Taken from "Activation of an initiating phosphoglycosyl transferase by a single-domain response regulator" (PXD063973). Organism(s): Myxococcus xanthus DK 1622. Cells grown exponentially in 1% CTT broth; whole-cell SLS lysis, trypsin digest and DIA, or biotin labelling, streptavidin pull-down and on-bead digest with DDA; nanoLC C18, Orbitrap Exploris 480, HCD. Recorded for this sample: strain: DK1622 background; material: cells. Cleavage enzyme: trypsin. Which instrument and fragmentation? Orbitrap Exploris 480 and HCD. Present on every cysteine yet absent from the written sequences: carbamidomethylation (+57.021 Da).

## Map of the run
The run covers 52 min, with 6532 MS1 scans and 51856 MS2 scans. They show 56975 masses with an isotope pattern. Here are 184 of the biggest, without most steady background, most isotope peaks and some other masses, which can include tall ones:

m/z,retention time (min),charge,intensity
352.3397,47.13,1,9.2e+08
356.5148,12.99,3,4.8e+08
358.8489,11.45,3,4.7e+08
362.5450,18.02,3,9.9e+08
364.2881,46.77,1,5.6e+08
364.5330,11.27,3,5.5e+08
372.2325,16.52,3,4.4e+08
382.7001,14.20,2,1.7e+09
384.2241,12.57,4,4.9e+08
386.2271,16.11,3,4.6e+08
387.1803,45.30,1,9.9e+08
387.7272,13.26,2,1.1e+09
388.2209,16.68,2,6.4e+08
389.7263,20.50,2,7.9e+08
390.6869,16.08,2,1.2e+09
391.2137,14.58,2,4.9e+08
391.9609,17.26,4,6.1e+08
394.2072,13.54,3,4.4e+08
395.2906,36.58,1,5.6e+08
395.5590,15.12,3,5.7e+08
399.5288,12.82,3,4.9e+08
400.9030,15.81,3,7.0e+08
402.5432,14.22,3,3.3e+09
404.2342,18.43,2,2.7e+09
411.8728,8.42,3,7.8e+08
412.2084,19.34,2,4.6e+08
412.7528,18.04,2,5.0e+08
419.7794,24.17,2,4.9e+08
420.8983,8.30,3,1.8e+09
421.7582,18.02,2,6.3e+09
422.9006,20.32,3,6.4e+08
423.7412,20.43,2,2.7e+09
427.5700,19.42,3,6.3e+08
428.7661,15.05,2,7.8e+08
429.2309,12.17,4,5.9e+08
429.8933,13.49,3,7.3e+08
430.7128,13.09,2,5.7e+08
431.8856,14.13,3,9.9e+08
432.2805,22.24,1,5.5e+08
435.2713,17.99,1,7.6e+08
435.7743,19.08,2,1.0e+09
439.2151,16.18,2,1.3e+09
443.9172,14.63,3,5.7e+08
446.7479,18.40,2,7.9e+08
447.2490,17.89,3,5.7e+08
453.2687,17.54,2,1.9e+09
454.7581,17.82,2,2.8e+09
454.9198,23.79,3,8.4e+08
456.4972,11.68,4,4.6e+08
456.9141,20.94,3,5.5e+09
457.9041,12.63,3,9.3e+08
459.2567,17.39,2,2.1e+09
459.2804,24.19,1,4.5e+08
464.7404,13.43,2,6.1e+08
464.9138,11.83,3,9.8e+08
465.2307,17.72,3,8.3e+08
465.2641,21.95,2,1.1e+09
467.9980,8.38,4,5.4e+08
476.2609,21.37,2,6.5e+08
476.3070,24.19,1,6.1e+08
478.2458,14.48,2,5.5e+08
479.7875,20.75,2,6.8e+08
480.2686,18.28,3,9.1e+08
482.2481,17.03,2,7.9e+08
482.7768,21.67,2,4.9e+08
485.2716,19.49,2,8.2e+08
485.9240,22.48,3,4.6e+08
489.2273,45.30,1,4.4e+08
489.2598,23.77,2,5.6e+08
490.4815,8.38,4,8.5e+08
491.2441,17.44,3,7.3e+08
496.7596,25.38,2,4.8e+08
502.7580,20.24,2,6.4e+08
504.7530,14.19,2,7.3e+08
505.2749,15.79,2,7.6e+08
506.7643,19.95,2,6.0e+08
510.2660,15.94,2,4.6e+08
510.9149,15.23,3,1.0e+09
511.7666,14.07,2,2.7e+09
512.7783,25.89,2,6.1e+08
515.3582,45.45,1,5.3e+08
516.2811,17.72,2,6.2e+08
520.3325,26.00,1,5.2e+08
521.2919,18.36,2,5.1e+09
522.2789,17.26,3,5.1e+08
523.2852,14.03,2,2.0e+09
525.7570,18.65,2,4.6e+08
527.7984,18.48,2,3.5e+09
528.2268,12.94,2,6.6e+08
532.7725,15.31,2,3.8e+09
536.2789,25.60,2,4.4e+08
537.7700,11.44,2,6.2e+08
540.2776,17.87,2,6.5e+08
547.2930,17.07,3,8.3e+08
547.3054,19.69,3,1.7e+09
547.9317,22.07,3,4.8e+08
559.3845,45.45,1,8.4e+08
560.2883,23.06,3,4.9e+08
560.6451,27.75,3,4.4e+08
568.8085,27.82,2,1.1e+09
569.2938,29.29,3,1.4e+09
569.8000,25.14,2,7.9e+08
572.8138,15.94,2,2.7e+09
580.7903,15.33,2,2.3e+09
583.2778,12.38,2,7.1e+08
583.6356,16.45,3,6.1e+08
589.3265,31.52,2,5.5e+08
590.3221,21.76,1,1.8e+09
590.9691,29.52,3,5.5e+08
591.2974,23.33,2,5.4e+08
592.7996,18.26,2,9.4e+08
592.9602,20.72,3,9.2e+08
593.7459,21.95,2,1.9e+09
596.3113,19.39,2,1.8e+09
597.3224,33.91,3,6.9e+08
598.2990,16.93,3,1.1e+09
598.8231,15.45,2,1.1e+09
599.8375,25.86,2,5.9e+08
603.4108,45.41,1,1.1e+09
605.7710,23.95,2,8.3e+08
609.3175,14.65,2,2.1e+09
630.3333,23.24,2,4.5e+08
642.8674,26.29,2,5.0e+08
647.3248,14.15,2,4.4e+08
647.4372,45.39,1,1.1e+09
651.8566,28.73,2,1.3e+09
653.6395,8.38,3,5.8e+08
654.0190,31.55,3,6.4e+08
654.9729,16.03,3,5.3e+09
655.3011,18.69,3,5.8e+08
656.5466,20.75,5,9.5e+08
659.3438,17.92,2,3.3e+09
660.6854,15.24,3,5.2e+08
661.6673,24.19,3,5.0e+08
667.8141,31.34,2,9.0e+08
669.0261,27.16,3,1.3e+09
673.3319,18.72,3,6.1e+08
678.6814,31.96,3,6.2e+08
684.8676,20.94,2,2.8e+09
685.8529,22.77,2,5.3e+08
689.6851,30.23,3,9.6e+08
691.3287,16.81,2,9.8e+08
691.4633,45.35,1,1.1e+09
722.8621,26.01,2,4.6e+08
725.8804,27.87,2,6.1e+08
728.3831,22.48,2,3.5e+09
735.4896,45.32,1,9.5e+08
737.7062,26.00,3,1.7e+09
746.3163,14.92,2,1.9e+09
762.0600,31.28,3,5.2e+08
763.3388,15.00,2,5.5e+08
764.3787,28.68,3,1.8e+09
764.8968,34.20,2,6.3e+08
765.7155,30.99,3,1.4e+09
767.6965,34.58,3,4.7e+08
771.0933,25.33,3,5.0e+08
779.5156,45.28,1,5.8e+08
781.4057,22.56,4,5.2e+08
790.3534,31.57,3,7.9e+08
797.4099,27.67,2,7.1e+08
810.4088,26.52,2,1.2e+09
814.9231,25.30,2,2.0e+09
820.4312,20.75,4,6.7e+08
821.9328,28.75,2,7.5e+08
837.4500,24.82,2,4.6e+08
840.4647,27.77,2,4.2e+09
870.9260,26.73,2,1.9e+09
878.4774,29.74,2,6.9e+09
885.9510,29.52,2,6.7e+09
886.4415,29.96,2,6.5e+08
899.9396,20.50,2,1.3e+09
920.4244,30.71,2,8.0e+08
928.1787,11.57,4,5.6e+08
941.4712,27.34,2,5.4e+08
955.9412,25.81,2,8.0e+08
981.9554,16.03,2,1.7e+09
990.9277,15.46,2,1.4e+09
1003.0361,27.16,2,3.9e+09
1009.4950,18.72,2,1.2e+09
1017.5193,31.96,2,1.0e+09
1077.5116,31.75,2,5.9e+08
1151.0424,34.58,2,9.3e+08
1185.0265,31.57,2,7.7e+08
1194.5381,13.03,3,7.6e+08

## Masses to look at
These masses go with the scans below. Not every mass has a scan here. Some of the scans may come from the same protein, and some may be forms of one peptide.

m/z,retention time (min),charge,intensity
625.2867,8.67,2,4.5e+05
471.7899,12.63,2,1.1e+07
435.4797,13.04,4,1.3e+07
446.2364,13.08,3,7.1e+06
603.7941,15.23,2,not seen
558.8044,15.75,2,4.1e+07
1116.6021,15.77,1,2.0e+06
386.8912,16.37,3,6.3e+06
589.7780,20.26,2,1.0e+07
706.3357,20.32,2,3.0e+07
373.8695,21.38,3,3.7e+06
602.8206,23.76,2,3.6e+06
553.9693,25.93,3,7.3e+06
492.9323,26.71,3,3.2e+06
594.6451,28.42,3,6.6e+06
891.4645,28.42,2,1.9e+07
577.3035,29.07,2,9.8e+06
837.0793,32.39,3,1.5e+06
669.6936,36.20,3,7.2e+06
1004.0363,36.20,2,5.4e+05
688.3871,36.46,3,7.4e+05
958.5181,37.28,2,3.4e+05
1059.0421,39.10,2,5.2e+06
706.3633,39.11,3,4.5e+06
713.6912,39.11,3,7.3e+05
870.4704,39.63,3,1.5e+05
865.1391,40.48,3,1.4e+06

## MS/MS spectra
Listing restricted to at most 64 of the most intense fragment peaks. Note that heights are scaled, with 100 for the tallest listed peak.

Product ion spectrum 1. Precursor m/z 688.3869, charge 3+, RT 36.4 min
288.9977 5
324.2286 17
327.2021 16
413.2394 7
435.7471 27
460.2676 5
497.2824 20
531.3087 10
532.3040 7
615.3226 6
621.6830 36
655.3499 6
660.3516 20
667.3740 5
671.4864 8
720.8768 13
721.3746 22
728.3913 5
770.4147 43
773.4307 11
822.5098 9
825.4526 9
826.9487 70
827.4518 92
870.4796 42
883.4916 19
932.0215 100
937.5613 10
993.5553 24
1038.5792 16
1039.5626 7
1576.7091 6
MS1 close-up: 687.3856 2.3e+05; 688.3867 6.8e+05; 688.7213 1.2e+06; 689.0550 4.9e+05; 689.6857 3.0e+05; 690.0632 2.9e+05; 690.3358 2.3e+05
Assigned peaks: {"y3 +WVR": 460.27, "y4 +A": 531.31, "y5 +E": 660.35, "y6 +L": 773.43, "y7 +P": 870.48, "y7 2+": 435.75, "y9 +PA": 1038.58, "y11 2+ +RD": 655.35, "y12 2+ +M": 720.88, "y13 2+ +V": 770.41, "y14 2+ +L": 826.95, "y15 2+ +L": 883.49, "y16 2+ +P": 932.02, "y16 3+": 621.68, "internal-PLL": 324.23, "y12 2+ iso1": 721.37, "y14 2+ iso1": 827.45}
Candidate: TVPLLVMRDPAPLEAWVR [confident, 99%]
From: Universal stress family protein (MXAN_7164, Q1CWE6)

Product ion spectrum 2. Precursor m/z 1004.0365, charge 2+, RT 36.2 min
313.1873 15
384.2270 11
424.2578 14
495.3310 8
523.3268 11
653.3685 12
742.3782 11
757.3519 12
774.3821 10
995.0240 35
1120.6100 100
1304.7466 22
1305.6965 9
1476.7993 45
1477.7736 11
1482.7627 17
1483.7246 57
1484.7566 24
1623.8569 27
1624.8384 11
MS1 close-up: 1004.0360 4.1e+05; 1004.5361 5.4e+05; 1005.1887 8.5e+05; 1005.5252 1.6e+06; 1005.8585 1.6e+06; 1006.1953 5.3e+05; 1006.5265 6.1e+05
Assigned peaks: {"y5": 653.37, "y9": 1120.61, "y11 +AL": 1304.75, "y13 +GD": 1476.80, "y14 +F": 1623.86, "b3 +QAL": 313.19, "b4 +A": 384.23, "b8": 774.38, "b8-NH3": 757.35, "parent-H2O 2+": 995.02}
Candidate: QALAFGDALPELQHVLER [probable, 90%]
From: Universal stress family protein (MXAN_7164, Q1CWE6)

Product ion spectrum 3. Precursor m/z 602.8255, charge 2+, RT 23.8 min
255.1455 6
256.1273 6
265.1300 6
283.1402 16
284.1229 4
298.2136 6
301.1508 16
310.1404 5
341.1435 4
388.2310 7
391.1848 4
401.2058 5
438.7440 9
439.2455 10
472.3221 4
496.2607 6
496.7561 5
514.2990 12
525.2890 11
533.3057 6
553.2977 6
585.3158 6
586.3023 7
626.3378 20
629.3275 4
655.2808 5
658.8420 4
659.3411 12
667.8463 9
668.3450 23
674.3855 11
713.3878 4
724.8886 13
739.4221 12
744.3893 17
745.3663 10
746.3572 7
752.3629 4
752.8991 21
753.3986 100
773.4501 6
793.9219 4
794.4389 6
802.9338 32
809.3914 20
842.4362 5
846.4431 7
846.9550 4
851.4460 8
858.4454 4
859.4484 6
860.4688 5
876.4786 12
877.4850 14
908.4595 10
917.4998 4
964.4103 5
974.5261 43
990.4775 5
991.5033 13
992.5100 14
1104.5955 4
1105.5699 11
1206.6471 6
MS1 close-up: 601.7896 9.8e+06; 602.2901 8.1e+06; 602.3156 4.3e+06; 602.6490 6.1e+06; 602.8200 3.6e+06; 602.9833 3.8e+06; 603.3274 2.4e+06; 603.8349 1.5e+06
Assigned peaks: {"y4": 472.32, "y6 +SD": 674.39, "y7 +V": 773.45, "y8 +S": 860.47, "y9 +G": 917.50, "y10 +G": 974.53, "y11 +M": 1105.57, "y11 2+": 553.30}
Candidate: VMGGSVSDALLR [probable, 90%]
From: Transcription factor zinc-finger domain-containing protein (MXAN_3342, Q1D734)
Probably mixed in: NSVGLETLDHLTHNVR/3 at m/z 602.31, with b3 301.15, y3 388.23, y4 525.29, y5 626.34, y6 739.42, y7 876.48, y8 991.50, y9 1104.60

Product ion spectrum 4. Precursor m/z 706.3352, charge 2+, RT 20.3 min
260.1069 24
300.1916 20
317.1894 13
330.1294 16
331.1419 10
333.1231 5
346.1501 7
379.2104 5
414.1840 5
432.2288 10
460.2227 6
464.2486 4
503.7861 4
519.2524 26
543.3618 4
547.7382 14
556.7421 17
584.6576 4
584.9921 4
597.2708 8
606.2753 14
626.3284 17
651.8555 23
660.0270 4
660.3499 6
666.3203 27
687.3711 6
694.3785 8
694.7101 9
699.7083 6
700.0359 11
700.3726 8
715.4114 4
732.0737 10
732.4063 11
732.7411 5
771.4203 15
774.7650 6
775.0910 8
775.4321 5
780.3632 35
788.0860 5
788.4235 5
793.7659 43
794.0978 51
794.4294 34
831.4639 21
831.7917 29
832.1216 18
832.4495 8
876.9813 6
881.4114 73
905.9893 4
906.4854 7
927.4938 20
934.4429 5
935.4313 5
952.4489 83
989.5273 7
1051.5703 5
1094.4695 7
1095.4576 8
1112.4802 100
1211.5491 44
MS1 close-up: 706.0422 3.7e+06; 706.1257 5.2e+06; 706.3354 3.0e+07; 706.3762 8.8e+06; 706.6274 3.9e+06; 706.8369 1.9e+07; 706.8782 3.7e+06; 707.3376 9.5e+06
Assigned peaks: {"y3 +AAR": 317.19, "y5 +SD": 519.25, "y6 +F": 666.32, "y7 +N": 780.36, "y8 +T": 881.41, "y9 +A": 952.45, "y10 +C": 1112.48, "y10 2+": 556.74, "y11 +V": 1211.55, "y11 2+": 606.28, "b3 +SIV": 300.19, "b4 +C": 460.22, "y9-H2O": 934.44, "y10-H2O": 1094.47, "y10-H2O 2+": 547.74, "y11-H2O 2+": 597.27, "a4": 432.23, "internal-VC": 260.11, "internal-VCA": 331.14, "internal-CAT": 333.12}
Candidate: SIVCATNFSDAAR [confident, 99%]
From: Universal stress family protein (MXAN_7164, Q1CWE6)

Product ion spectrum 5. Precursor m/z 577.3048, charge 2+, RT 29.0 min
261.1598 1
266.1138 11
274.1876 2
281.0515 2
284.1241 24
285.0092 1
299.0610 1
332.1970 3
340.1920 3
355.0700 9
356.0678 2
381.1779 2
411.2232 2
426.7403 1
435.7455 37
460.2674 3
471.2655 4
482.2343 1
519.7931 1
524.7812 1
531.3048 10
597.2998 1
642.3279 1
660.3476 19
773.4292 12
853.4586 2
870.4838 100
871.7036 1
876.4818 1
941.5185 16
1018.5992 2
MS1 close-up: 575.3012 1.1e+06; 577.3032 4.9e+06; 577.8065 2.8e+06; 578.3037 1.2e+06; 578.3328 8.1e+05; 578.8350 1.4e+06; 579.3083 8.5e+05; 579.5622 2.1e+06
Relative to scan 1, the neutral mass is about 909.54 Da lighter. Recurring here: that scan's y3, y4, y5, y6, y7 and y7 2+.
Assigned peaks: {"y2 +VR": 274.19, "y3 +W": 460.27, "y4 +A": 531.30, "y5 +E": 660.35, "y6 +L": 773.43, "y7 +P": 870.48, "y7 2+": 435.75, "y8 +A": 941.52, "y8 2+": 471.27, "y9 2+ +P": 519.79, "b3 +DPA": 284.12, "b4 +P": 381.18, "y7-NH3": 853.46, "y7-H2O 2+": 426.74, "b3-H2O": 266.11, "internal-APLE": 411.22, "internal-PLEAW": 597.30}
Candidate: DPAPLEAWVR [confident, 99%]
From: Universal stress family protein (MXAN_7164, Q1CWE6)

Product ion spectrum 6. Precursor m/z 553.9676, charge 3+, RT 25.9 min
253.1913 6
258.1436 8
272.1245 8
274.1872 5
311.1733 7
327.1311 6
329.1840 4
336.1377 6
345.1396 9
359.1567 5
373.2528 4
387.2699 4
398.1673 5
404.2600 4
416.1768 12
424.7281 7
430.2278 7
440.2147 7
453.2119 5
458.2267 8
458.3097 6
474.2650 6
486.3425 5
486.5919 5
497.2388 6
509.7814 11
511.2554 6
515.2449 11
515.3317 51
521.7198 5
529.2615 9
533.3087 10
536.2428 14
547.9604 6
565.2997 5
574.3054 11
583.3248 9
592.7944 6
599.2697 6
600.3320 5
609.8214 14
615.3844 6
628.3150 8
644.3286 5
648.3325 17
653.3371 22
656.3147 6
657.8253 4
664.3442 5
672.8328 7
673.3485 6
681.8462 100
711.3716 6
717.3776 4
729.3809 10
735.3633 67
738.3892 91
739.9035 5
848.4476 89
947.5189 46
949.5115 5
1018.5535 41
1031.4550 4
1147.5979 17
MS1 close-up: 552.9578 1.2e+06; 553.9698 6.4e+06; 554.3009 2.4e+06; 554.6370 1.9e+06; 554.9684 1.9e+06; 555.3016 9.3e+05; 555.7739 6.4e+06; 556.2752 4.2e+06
Assigned peaks: {"y3 +TKR": 404.26, "y4 +E": 533.31, "y5 +D": 648.33, "y6 +S": 735.36, "y7 +L": 848.45, "y7 2+": 424.73, "y8 +V": 947.52, "y8 2+": 474.27, "y9 +A": 1018.55, "y9 2+": 509.78, "y10 +E": 1147.60, "y10 2+": 574.31, "y11 2+ +A": 609.82, "y12 2+ +S": 653.34, "y13 2+ +G": 681.85, "y14 2+ +L": 738.39, "y10-H2O 2+": 565.30, "y12-H2O 2+": 644.33, "y14-H2O 2+": 729.38, "parent-H2O 3+": 547.96, "internal-LGS": 258.14, "internal-AEA": 272.12, "internal-LGSA": 329.18, "internal-GSAE": 345.14, "internal-SAEA": 359.16}
Candidate: ALLGSAEAVLSDETKR [confident, 99%]
From: Universal stress family protein (MXAN_7164, Q1CWE6)
Probably mixed in: LLDQGM(ox)AGDNIGALVR/3 at m/z 553.62, with y2 274.19, y3 387.27, y4 458.31, y5 515.33, b10 1031.46

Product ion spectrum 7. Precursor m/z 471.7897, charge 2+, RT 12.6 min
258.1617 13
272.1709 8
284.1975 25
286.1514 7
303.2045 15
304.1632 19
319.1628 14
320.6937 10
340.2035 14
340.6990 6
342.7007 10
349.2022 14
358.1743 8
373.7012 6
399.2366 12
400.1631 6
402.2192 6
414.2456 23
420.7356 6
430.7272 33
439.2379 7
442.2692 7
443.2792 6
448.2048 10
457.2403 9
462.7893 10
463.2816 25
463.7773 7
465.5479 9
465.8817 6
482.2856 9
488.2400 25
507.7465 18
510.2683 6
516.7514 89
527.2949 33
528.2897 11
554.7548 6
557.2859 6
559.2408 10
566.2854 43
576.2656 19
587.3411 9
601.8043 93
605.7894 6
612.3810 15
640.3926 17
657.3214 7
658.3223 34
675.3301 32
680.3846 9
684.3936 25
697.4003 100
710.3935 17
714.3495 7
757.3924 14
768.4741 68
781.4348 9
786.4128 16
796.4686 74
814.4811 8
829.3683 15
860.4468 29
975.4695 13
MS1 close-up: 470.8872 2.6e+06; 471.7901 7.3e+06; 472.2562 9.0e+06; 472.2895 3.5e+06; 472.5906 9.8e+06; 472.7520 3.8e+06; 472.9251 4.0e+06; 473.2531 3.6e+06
Assigned peaks: {"y3 +GVK": 303.20, "b3 +RLE": 399.24, "b4 +Q": 527.29, "b5 2+ +L": 320.69, "b6 +G": 697.40, "b6 2+": 349.20, "b7 +V": 796.47, "b4-NH3": 510.27, "a7": 768.47, "parent-H2O 2+": 462.79, "parent-NH3 2+": 463.28}
Candidate: RLEQLGVK [probable, 95%]
From: Universal stress family protein (MXAN_7164, Q1CWE6)

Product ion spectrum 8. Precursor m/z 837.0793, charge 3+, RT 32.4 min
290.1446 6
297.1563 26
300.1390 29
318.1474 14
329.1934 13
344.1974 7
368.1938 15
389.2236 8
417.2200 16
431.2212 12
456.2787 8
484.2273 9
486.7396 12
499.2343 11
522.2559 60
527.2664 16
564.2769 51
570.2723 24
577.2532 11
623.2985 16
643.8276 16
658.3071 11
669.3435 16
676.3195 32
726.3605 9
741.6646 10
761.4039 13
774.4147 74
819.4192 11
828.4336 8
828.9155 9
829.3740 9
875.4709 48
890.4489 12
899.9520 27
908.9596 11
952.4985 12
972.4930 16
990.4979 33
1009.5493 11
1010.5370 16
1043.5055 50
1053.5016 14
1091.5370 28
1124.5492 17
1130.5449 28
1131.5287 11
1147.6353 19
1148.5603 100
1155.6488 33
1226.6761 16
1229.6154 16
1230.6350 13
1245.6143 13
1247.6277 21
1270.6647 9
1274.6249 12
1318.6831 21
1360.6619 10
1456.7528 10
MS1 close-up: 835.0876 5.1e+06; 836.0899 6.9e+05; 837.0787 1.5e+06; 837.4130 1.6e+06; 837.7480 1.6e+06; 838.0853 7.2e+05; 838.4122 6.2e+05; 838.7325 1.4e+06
Assigned peaks: {"y4": 564.28, "y6 +PL": 774.41, "y7 +T": 875.47, "y8 +D": 990.50, "y9 +T": 1091.54, "y10 +G": 1148.56, "y11 +V": 1247.63, "y12 +A": 1318.68, "b3 +MSV": 318.15, "b4 +V": 417.22, "b5 +C": 577.25, "b6 +V": 676.32, "b10": 1043.51, "b13 +M(ox)AV": 1360.66, "y8-H2O": 972.49, "y8-H2O 2+": 486.74, "y10-H2O": 1130.54, "y10-NH3": 1131.53, "y11-H2O": 1229.62, "b3-H2O": 300.14, "b6-H2O": 658.31, "a4": 389.22, "internal-PAQ": 297.16, "internal-PAQA": 368.19}
Candidate: MSVVCVPAQAM(ox)AVGTDTPLPEYR as its M+1 isotope [probable, 90%]
From: Universal stress family protein (MXAN_7164, Q1CWE6)

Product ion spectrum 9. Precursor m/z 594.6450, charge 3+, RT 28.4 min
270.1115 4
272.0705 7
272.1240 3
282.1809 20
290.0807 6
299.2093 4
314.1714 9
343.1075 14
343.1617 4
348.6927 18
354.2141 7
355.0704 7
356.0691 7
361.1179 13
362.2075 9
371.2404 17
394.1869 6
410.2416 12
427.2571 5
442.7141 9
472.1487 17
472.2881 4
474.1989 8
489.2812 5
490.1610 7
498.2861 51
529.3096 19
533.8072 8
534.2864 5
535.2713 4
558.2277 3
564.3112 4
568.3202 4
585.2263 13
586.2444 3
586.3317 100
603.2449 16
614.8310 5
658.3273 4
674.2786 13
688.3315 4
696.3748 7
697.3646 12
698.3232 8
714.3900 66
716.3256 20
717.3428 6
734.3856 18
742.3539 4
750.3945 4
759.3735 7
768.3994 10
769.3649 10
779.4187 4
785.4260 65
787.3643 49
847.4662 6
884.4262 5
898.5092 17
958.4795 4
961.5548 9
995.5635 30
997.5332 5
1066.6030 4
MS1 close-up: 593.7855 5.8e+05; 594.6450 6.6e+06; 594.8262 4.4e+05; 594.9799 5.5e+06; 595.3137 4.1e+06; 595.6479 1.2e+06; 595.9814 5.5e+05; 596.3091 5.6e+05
Assigned peaks: {"y3 +PVR": 371.24, "y4 +T": 472.29, "y5 +G": 529.31, "y6 +G": 586.33, "y7 +Q": 714.39, "y8 +A": 785.43, "y9 +L": 898.51, "y10 +P": 995.56, "y10 2+": 498.29, "y11 +A": 1066.60, "y11 2+": 533.81, "b2 +EC": 290.08, "b3 +A": 361.12, "b4 +E": 490.16, "b5 +L": 603.24, "b6 +L": 716.33, "b7 +A": 787.36, "b8 +P": 884.43, "y3-NH3": 354.21, "y6-H2O": 568.32, "y7-H2O": 696.37, "y7-NH3": 697.36, "y7-H2O 2+": 348.69, "y8-NH3": 768.40, "y10-H2O 2+": 489.28, "b2-H2O": 272.07, "b3-H2O": 343.11, "b4-H2O": 472.15, "b6-H2O": 698.32, "a6": 688.33, "a7": 759.37, "internal-LAP": 282.18, "internal-AEL": 314.17, "internal-PLAQ": 410.24, "internal-AELL": 427.26, "internal-CAEL": 474.20}
Candidate: ECAELLAPLAQGGTPVR [confident, 99%]
From: Universal stress family protein (MXAN_7164, Q1CWE6)

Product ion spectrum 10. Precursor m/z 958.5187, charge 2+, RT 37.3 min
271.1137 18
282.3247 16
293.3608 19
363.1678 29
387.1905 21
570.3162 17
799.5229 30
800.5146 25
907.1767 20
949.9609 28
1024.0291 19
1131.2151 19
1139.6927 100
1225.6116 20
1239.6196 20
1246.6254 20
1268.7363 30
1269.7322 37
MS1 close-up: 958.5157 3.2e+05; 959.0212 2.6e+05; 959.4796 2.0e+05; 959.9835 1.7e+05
Assigned peaks: {"y7": 799.52, "y11": 1139.69, "y12 +E": 1268.74, "b3 +FNT": 363.17, "y12 iso1": 1269.73}
Candidate: FNTWVEPVGSPPVLVFK [probable, 90%]
From: Lipoprotein (MXAN_1928, Q1DB01)

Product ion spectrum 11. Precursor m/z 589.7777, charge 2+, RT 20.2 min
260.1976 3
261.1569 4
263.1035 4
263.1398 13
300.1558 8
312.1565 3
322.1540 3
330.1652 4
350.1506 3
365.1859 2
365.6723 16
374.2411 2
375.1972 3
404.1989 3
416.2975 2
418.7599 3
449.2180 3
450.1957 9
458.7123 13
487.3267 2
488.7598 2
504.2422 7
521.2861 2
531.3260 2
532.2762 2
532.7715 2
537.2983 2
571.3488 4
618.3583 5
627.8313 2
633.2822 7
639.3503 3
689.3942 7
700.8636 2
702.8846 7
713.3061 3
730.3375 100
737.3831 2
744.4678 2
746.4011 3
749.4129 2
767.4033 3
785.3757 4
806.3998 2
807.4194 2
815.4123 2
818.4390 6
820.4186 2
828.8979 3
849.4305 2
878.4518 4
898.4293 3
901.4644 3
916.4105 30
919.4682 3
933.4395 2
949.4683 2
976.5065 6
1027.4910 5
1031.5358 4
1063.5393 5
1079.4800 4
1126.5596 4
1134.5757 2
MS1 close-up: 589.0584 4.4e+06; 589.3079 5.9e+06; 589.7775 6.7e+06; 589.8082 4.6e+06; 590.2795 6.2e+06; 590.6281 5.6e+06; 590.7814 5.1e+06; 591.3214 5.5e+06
Assigned peaks: {"y3 +EAR": 375.20, "y4 +E": 504.24, "y5 +E": 633.28, "y6 +P": 730.34, "y6 2+": 365.67, "y7 +W": 916.41, "y7 2+": 458.71, "y8 +Y": 1079.48, "b2 +VY": 263.14, "b3 +W": 449.22, "y6-NH3": 713.31, "y7-NH3 2+": 450.20, "internal-YW-CO": 322.15, "internal-YW": 350.15}
Candidate: VYWPEEEAR [confident, 99%]
From: Universal stress family protein (MXAN_7164, Q1CWE6)

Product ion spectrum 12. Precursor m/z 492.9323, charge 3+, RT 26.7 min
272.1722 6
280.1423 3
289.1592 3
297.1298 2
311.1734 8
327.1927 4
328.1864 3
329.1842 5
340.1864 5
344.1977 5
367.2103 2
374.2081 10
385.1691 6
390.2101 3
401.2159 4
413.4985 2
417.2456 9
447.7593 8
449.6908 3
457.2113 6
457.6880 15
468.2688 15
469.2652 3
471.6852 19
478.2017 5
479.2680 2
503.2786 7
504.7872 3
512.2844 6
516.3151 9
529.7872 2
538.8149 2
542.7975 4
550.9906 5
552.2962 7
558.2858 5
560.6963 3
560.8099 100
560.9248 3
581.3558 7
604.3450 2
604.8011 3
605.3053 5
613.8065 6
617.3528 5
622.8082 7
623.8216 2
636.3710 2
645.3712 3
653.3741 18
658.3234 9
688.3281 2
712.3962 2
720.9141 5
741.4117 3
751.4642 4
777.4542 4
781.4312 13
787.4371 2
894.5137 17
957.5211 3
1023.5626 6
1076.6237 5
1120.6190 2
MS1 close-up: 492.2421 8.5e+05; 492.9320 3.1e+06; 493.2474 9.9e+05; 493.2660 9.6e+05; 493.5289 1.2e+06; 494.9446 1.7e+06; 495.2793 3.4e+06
Assigned peaks: {"y3 +LER": 417.25, "y4 +V": 516.32, "y5 +H": 653.37, "y5 2+": 327.19, "y6 +Q": 781.43, "y7 +L": 894.51, "y7 2+": 447.76, "y8 +E": 1023.56, "y8 2+": 512.28, "y9 +P": 1120.62, "y9 2+": 560.81, "y10 2+ +L": 617.35, "y8-H2O 2+": 503.28, "y9-NH3 2+": 552.30, "internal-LPE": 340.19, "internal-PELQH": 605.31}
Candidate: GDALPELQHVLER [confident, 99%]
From: Universal stress family protein (MXAN_7164, Q1CWE6)

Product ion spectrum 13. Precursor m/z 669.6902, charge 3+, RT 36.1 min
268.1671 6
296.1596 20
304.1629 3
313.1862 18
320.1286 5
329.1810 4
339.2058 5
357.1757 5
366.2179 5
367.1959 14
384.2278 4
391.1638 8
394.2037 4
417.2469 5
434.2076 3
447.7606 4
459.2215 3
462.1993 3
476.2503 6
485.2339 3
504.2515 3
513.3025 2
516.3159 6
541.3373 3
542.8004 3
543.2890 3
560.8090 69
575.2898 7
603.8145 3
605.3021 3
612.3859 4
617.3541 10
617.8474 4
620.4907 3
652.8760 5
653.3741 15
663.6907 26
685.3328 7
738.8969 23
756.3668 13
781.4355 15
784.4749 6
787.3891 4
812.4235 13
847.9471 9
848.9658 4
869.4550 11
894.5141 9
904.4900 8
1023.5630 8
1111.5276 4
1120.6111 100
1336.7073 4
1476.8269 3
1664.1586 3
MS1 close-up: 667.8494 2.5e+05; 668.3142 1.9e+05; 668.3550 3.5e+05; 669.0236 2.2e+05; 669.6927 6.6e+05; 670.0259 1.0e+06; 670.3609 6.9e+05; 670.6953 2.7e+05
The same neutral mass as scan 2, in a different charge state and at about the same time. Recurring here: that scan's b3, b4, y5 and y9.
Assigned peaks: {"y2 +ER": 304.16, "y3 +L": 417.25, "y4 +V": 516.32, "y5 +H": 653.37, "y6 +Q": 781.44, "y7 +L": 894.51, "y7 2+": 447.76, "y8 +E": 1023.56, "y9 +P": 1120.61, "y9 2+": 560.81, "y10 2+ +L": 617.35, "y11 2+ +A": 652.88, "y13 2+ +GD": 738.90, "y14 2+ +F": 812.42, "y15 2+ +A": 847.95, "y16 2+ +L": 904.49, "b3 +QAL": 313.19, "b4 +A": 384.23, "b3-NH3": 296.16, "b4-H2O": 366.22, "b4-NH3": 367.20, "b7-H2O": 685.33, "b8-H2O": 756.37, "b9-H2O": 869.46, "b13-H2O": 1336.71, "parent-H2O 3+": 663.69, "internal-GDAL": 357.18, "internal-AFGD": 391.16, "internal-PELQH": 605.30}
Candidate: QALAFGDALPELQHVLER [confident, 99%]
From: Universal stress family protein (MXAN_7164, Q1CWE6)

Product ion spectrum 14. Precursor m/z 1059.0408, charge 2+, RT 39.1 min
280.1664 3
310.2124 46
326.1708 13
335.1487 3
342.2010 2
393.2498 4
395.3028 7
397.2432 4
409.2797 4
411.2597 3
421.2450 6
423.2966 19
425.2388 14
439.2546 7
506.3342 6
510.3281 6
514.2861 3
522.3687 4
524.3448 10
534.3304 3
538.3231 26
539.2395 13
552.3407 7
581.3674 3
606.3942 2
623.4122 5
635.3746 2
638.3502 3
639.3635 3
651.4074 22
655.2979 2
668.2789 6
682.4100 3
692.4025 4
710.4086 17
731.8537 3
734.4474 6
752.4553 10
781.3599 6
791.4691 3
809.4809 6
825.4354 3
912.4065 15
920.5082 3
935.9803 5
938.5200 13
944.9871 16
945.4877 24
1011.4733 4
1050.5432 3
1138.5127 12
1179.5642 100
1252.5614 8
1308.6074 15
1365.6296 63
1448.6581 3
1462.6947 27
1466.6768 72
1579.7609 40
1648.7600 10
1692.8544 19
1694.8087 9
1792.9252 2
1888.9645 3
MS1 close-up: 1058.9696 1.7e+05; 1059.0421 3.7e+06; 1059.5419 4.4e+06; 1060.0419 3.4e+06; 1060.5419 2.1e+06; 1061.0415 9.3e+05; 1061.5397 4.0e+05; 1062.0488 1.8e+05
Assigned peaks: {"y2 +CR": 335.15, "y4 +GF": 539.24, "y5 +E": 668.28, "y6 +L": 781.36, "y7 +M": 912.41, "y8 +V": 1011.47, "y10 +PA": 1179.56, "y11 +E": 1308.61, "y12 +G": 1365.63, "y13 +T": 1466.68, "y14 +L": 1579.76, "y15 +L": 1692.85, "y17 +PV": 1888.96, "y17 2+": 944.99, "b3 +VEP": 326.17, "b4 +V": 425.24, "b5 +L": 538.32, "b6 +L": 651.41, "b7 +T": 752.46, "b8 +G": 809.48, "b9 +E": 938.52, "y13-H2O": 1448.66, "y17-H2O 2+": 935.98, "b7-H2O": 734.45, "b8-H2O": 791.47, "b9-H2O": 920.51, "a4": 397.24, "a5": 510.33, "a6": 623.41, "internal-PVL": 310.21, "internal-PVLL": 423.30, "internal-EPVL": 439.25, "internal-PVLLT": 524.34, "internal-PVLLTG": 581.37, "y17 2+ iso1": 945.49}
Candidate: VEPVLLTGEPAVMLEGFCR [confident, 99%]
From: Universal stress family protein (MXAN_7164, Q1CWE6)
Probably mixed in: LLGSVGEPINPEAWMWYR/2 at m/z 1059.53, with y4 655.30, y8 1138.51, y9 1252.56, y11 1462.69, y13 1648.76

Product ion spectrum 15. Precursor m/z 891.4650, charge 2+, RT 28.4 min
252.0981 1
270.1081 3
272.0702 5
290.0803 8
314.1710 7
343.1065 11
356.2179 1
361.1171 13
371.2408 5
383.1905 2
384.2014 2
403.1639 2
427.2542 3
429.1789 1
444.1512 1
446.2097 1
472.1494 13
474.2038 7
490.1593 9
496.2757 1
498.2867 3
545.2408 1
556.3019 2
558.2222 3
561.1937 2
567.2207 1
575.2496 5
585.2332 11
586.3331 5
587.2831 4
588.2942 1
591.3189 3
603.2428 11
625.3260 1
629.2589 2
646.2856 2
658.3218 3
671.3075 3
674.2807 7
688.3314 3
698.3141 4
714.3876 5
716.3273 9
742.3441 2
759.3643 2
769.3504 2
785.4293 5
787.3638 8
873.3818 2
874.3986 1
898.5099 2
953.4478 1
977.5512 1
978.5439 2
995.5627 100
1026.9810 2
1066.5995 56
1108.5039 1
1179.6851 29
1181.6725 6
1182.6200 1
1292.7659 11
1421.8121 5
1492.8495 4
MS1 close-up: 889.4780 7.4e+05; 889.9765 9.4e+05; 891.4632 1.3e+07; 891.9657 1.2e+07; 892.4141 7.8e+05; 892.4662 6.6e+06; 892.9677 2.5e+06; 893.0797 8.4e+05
The same neutral mass as scan 9, in a different charge state and at about the same time. Shared peaks include that scan's y3, y6, y7, y8, y9, y10, y10 2+ and y11.
Assigned peaks: {"y3 +PVR": 371.24, "y6 +GGT": 586.33, "y7 +Q": 714.39, "y8 +A": 785.43, "y9 +L": 898.51, "y10 +P": 995.56, "y10 2+": 498.29, "y11 +A": 1066.60, "y12 +L": 1179.69, "y13 +L": 1292.77, "y14 +E": 1421.81, "y15 +A": 1492.85, "b2 +EC": 290.08, "b3 +A": 361.12, "b4 +E": 490.16, "b5 +L": 603.24, "b6 +L": 716.33, "b7 +A": 787.36, "y10-H2O": 977.55, "y10-NH3": 978.54, "b2-H2O": 272.07, "b3-H2O": 343.11, "b4-H2O": 472.15, "b5-H2O": 585.23, "b6-H2O": 698.31, "b7-H2O": 769.35, "a5": 575.25, "a6": 688.33, "internal-AEL": 314.17, "internal-ELL": 356.22, "internal-AELL": 427.25, "internal-CAEL": 474.20}
Candidate: ECAELLAPLAQGGTPVR [confident, 99%]
From: Universal stress family protein (MXAN_7164, Q1CWE6)

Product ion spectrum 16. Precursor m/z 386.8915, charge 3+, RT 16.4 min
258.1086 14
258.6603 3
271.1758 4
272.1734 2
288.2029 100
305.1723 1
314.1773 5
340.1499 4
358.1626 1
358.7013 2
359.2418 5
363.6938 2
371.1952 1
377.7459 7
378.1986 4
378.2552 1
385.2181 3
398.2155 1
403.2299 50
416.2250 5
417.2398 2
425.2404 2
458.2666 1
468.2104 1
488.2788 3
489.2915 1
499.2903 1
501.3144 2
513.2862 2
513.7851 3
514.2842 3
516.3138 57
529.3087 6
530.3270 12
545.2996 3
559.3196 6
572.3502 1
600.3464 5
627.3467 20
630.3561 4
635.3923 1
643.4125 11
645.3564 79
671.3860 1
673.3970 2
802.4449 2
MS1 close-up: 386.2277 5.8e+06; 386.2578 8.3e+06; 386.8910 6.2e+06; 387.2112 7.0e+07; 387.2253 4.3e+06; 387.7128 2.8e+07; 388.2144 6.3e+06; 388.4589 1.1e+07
Assigned peaks: {"y3 +LAR": 359.24, "y4 +E": 488.28, "y5 +A": 559.32, "y6 +A": 630.36, "b4": 416.23, "b5 +L": 529.31, "b6 +A": 600.35, "b7 +A": 671.39, "b4-H2O": 398.22, "a5": 501.31, "a6": 572.35}
Candidate: RASTLAAELAR [probable, 90%]
From: Universal stress family protein (MXAN_7164, Q1CWE6)

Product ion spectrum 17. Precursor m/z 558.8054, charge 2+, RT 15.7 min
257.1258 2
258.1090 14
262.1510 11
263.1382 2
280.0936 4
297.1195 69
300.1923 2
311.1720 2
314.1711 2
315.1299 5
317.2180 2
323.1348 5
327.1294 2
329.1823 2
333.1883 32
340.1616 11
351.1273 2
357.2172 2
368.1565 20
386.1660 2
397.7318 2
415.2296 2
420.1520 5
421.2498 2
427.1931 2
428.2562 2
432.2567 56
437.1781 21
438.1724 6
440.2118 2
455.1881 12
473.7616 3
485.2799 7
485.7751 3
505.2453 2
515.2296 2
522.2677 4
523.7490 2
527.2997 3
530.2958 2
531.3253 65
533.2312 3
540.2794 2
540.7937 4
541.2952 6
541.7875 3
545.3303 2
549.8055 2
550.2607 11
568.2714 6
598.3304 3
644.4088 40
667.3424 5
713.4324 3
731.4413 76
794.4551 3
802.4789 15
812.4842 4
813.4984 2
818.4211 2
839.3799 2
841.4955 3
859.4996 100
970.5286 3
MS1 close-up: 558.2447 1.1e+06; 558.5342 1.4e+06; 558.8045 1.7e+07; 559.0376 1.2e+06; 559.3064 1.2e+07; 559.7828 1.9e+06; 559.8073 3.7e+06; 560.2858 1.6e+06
Assigned peaks: {"y2 +SR": 262.15, "y3 +A": 333.19, "y4 +V": 432.26, "y5 +V": 531.33, "y6 +L": 644.41, "y7 +S": 731.44, "y8 +A": 802.48, "y9 +G": 859.50, "b2 +EQ": 258.11, "b3 +G": 315.13, "b4 +A": 386.17, "y4-NH3": 415.23, "y7-H2O": 713.43, "y7-H2O 2+": 357.22, "y9-H2O": 841.50, "y9-H2O 2+": 421.25, "y10-NH3": 970.53, "y10-H2O 2+": 485.28, "b3-H2O": 297.12, "b4-H2O": 368.16, "b5-H2O": 455.19, "b6-H2O": 568.27, "b7-H2O": 667.34, "internal-QGA": 257.13, "internal-SLV": 300.19, "internal-GASL": 329.18}
Candidate: EQGASLVVASR [confident, 99%]
From: Universal stress family protein (MXAN_7164, Q1CWE6)

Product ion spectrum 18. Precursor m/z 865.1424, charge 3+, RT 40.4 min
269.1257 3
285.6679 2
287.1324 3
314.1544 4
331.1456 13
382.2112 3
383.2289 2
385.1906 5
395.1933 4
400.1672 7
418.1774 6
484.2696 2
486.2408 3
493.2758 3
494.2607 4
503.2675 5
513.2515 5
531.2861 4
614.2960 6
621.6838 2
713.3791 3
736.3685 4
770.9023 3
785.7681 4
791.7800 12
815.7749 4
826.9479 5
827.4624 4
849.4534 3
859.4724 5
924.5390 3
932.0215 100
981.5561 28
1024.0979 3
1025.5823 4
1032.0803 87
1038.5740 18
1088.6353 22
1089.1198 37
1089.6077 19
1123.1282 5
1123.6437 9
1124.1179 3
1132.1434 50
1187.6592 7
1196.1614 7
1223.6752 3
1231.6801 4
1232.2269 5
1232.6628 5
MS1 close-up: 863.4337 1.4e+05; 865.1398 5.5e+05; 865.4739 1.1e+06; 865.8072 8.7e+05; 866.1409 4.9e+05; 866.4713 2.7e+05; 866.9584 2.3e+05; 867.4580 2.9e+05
Assigned peaks: {"y9": 1038.57, "y16 2+": 932.02, "y17 2+ +V": 981.56, "y18 2+ +T": 1032.08, "y19 2+ +L": 1088.64, "y20 2+ +S": 1132.14, "y21 2+ +Q": 1196.16, "y22 2+ +A": 1231.68, "b3 +MAQ": 331.15, "b4 +S": 418.18, "b15 2+": 826.95, "y20-H2O 2+": 1123.13, "y21-NH3 2+": 1187.66, "b4-H2O": 400.17, "b5-H2O": 513.25, "b6-H2O": 614.30, "parent-NH3 3+": 859.47}
Candidate: MAQSLTVPLLVMRDPAPLEAWVR [probable, 90%]
From: Universal stress family protein (MXAN_7164, Q1CWE6)

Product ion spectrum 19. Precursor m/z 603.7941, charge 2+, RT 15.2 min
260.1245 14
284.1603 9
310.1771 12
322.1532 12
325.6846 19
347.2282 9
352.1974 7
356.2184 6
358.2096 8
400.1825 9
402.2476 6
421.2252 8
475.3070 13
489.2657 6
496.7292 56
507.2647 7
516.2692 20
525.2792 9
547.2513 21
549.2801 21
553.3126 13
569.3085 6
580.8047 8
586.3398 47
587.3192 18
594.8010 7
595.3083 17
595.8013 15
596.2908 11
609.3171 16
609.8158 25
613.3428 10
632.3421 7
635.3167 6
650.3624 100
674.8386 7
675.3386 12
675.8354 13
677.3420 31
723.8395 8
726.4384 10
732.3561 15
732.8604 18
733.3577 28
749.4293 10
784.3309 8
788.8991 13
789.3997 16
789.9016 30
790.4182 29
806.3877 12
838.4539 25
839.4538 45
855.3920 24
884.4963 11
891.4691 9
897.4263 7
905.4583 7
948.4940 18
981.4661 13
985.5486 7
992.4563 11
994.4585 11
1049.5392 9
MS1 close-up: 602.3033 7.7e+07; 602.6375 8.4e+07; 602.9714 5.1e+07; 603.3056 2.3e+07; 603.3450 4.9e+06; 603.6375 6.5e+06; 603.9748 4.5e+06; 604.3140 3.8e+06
Assigned peaks: {"y2 +YK": 310.18, "y7": 855.39, "y8 +H": 992.46, "y8 2+": 496.73, "y9 2+ +T": 547.25, "b3 +ITH": 352.20, "b7": 784.33, "b8 +L": 897.43}
Candidate: ITHGMDELYK [likely, 75%] / another sequence or form [unlikely, 25%]
From: Green fluorescent protein (GFP, P42212, Aequorea victoria), if the peptide is right

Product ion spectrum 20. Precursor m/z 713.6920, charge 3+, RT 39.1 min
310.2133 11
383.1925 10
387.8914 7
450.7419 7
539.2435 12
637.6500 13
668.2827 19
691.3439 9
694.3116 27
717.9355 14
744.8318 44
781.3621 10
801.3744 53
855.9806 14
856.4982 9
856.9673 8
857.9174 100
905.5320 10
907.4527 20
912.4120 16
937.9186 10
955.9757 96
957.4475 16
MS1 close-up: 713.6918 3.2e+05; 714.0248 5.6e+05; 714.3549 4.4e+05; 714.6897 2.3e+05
Compared with scan 14, the neutral mass is about 21.99 Da heavier. Shared peaks include that scan's y4, y5, y6 and y7. Moved by the same mass, divided by the ion's charge: that scan's y17 2+ to 955.98.
Assigned peaks: {"y4": 539.24, "y5 +E": 668.28, "y6 +L": 781.36, "y7 +M": 912.41, "y12 2+": 694.31, "y13 2+ +T": 744.83, "y14 2+ +L": 801.37, "y15 2+ +L": 857.92, "y16 2+ +V": 907.45, "y17 2+ +P": 955.98, "y17 3+": 637.65, "internal-PVL": 310.21}
Candidate: VEPVLLTGEPAVMLEGFCR and a sodium ion in place of a proton (+21.982 Da), position not fixed by the fragments [probable, 90%]
From: Universal stress family protein (MXAN_7164, Q1CWE6)

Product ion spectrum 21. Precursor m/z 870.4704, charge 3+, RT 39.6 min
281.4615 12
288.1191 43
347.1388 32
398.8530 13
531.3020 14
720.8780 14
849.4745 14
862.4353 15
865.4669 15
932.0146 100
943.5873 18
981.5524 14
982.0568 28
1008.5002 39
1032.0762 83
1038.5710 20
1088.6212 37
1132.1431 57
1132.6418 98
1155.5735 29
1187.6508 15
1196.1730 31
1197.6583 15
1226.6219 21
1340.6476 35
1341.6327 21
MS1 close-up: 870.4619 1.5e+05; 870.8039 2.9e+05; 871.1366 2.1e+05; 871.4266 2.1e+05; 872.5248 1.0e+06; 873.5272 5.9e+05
Relative to scan 18, this peptide measures about 15.98 Da heavier. Recurring here: that scan's y9, y16 2+, y17 2+, y18 2+, y19 2+, y20 2+ and y21 2+. Moved by the same mass: scan 18's b3 to 347.14.
Assigned peaks: {"y4": 531.30, "y9": 1038.57, "y12 2+ +MRD": 720.88, "y16 2+": 932.01, "y17 2+ +V": 981.55, "y18 2+ +T": 1032.08, "y19 2+ +L": 1088.62, "y20 2+ +S": 1132.14, "y21 2+ +Q": 1196.17, "b3 +M(ox)AQ": 347.14, "y21-NH3 2+": 1187.65, "y17 2+ iso1": 982.06, "y20 2+ iso1": 1132.64}
Candidate: M(ox)AQSLTVPLLVMRDPAPLEAWVR [probable, 90%]
From: Universal stress family protein (MXAN_7164, Q1CWE6)
Probably mixed in: SEALNAFGNDAVYIEK/2 at m/z 870.93, with b3 288.12, y9 1008.50, y10 1155.57, y12 1340.65

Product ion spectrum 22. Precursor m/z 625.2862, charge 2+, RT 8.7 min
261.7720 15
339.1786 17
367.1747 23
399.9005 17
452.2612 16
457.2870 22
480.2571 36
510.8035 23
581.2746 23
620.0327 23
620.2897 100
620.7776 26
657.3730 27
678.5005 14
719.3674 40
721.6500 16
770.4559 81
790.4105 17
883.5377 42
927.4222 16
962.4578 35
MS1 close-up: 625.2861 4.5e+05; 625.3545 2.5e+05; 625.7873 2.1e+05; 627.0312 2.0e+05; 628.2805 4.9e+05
Assigned peaks: {"y6": 620.29, "y7 +V": 719.37, "y8 +A": 790.41, "y10 +GD": 962.46}
Candidate: ASEGDAVEATSGR [probable, 90%]
From: Lipoprotein (MXAN_1928, Q1DB01)
Probably mixed in: GTAHILAEKGPR/2 at m/z 625.35, with b4 367.17, y4 457.29, b5 480.26, y7 770.46, y8 883.54

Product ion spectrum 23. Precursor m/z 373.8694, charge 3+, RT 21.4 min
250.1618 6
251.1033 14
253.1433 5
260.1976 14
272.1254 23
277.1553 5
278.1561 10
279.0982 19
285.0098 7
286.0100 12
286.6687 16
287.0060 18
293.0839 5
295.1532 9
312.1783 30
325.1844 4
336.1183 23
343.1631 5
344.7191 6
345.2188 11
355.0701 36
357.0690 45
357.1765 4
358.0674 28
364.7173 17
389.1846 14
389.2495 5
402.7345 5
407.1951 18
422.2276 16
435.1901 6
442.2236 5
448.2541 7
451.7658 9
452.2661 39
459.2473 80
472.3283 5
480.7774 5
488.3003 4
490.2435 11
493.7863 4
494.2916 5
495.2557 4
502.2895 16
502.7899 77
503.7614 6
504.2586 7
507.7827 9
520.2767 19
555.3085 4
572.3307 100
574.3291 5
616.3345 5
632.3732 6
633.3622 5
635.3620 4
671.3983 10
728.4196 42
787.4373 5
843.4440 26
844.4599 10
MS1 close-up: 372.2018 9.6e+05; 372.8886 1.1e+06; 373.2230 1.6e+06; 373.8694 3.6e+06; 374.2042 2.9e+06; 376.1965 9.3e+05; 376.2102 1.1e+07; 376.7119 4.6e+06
Assigned peaks: {"y2 +HR": 312.18, "y3 +F": 459.25, "y4 +I": 572.33, "y4 2+": 286.67, "y5 +V": 671.40, "y6 +G": 728.42, "y6 2+": 364.72, "y7 +D": 843.44, "y7 2+": 422.23, "y8 2+ +Y": 503.76, "b2 +LY": 277.16, "y2-NH3": 295.15, "y3-NH3": 442.22, "y4-NH3": 555.31, "y4-NH3 2+": 278.16, "internal-DGV": 272.13, "internal-YDG": 336.12, "internal-YDGV": 435.19, "y8 2+ iso1": 504.26}
Candidate: LYDGVIFHR [confident, 99%]
From: Peptidyl-prolyl cis-trans isomerase (MXAN_1176, Q1DD37)

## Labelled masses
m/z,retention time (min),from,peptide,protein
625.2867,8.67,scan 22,ASEGDAVEATSGR,Lipoprotein (Q1DB01)
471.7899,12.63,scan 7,RLEQLGVK,Universal stress family protein (Q1CWE6)
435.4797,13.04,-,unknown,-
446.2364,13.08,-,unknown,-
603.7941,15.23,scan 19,ITHGMDELYK (uncertain),"GFP, if the peptide is right"
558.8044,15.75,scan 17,EQGASLVVASR,Universal stress family protein (Q1CWE6)
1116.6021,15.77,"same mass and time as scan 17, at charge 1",EQGASLVVASR,Universal stress family protein (Q1CWE6)
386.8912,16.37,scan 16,RASTLAAELAR,Universal stress family protein (Q1CWE6)
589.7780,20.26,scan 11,VYWPEEEAR,Universal stress family protein (Q1CWE6)
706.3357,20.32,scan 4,SIVCATNFSDAAR,Universal stress family protein (Q1CWE6)
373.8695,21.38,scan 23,LYDGVIFHR,Peptidyl-prolyl cis-trans isomerase (Q1DD37)
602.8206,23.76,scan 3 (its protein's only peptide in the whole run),VMGGSVSDALLR,Transcription factor zinc-finger domain-containing protein (Q1D734) (rests on one peptide)
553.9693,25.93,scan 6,ALLGSAEAVLSDETKR,Universal stress family protein (Q1CWE6)
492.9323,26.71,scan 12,GDALPELQHVLER,Universal stress family protein (Q1CWE6)
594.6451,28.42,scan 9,ECAELLAPLAQGGTPVR,Universal stress family protein (Q1CWE6)
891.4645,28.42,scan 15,ECAELLAPLAQGGTPVR,Universal stress family protein (Q1CWE6)
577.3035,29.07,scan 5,DPAPLEAWVR,Universal stress family protein (Q1CWE6)
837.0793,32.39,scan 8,MSVVCVPAQAM(ox)AVGTDTPLPEYR as its M+1 isotope,Universal stress family protein (Q1CWE6)
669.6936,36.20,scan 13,QALAFGDALPELQHVLER,Universal stress family protein (Q1CWE6)
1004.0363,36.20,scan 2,QALAFGDALPELQHVLER,Universal stress family protein (Q1CWE6)
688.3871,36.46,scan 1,TVPLLVMRDPAPLEAWVR,Universal stress family protein (Q1CWE6)
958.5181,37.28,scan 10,FNTWVEPVGSPPVLVFK,Lipoprotein (Q1DB01)
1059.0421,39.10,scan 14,VEPVLLTGEPAVMLEGFCR,Universal stress family protein (Q1CWE6)
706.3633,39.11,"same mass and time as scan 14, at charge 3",VEPVLLTGEPAVMLEGFCR,Universal stress family protein (Q1CWE6)
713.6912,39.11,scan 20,"VEPVLLTGEPAVMLEGFCR, carrying a sodium ion in place of a proton (+21.982 Da) at an undetermined site",Universal stress family protein (Q1CWE6)
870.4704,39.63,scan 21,M(ox)AQSLTVPLLVMRDPAPLEAWVR,Universal stress family protein (Q1CWE6)
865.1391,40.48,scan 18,MAQSLTVPLLVMRDPAPLEAWVR,Universal stress family protein (Q1CWE6)

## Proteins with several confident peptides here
- Scans 1, 2, 4, 5, 6, 7, 8, 9, 11, 12, 13, 14, 15, 16, 17, 18, 20 and 21: 14 peptides of Universal stress family protein (MXAN_7164, Q1CWE6). These scans cover residues 15-38, 61-113, 130-152, 192-200, 206-240 and 292-314 of its 443 residues.
- Scans 10 and 22: 2 peptides of Lipoprotein (MXAN_1928, Q1DB01). These scans cover residues 185-197 and 620-636 of its 656 residues.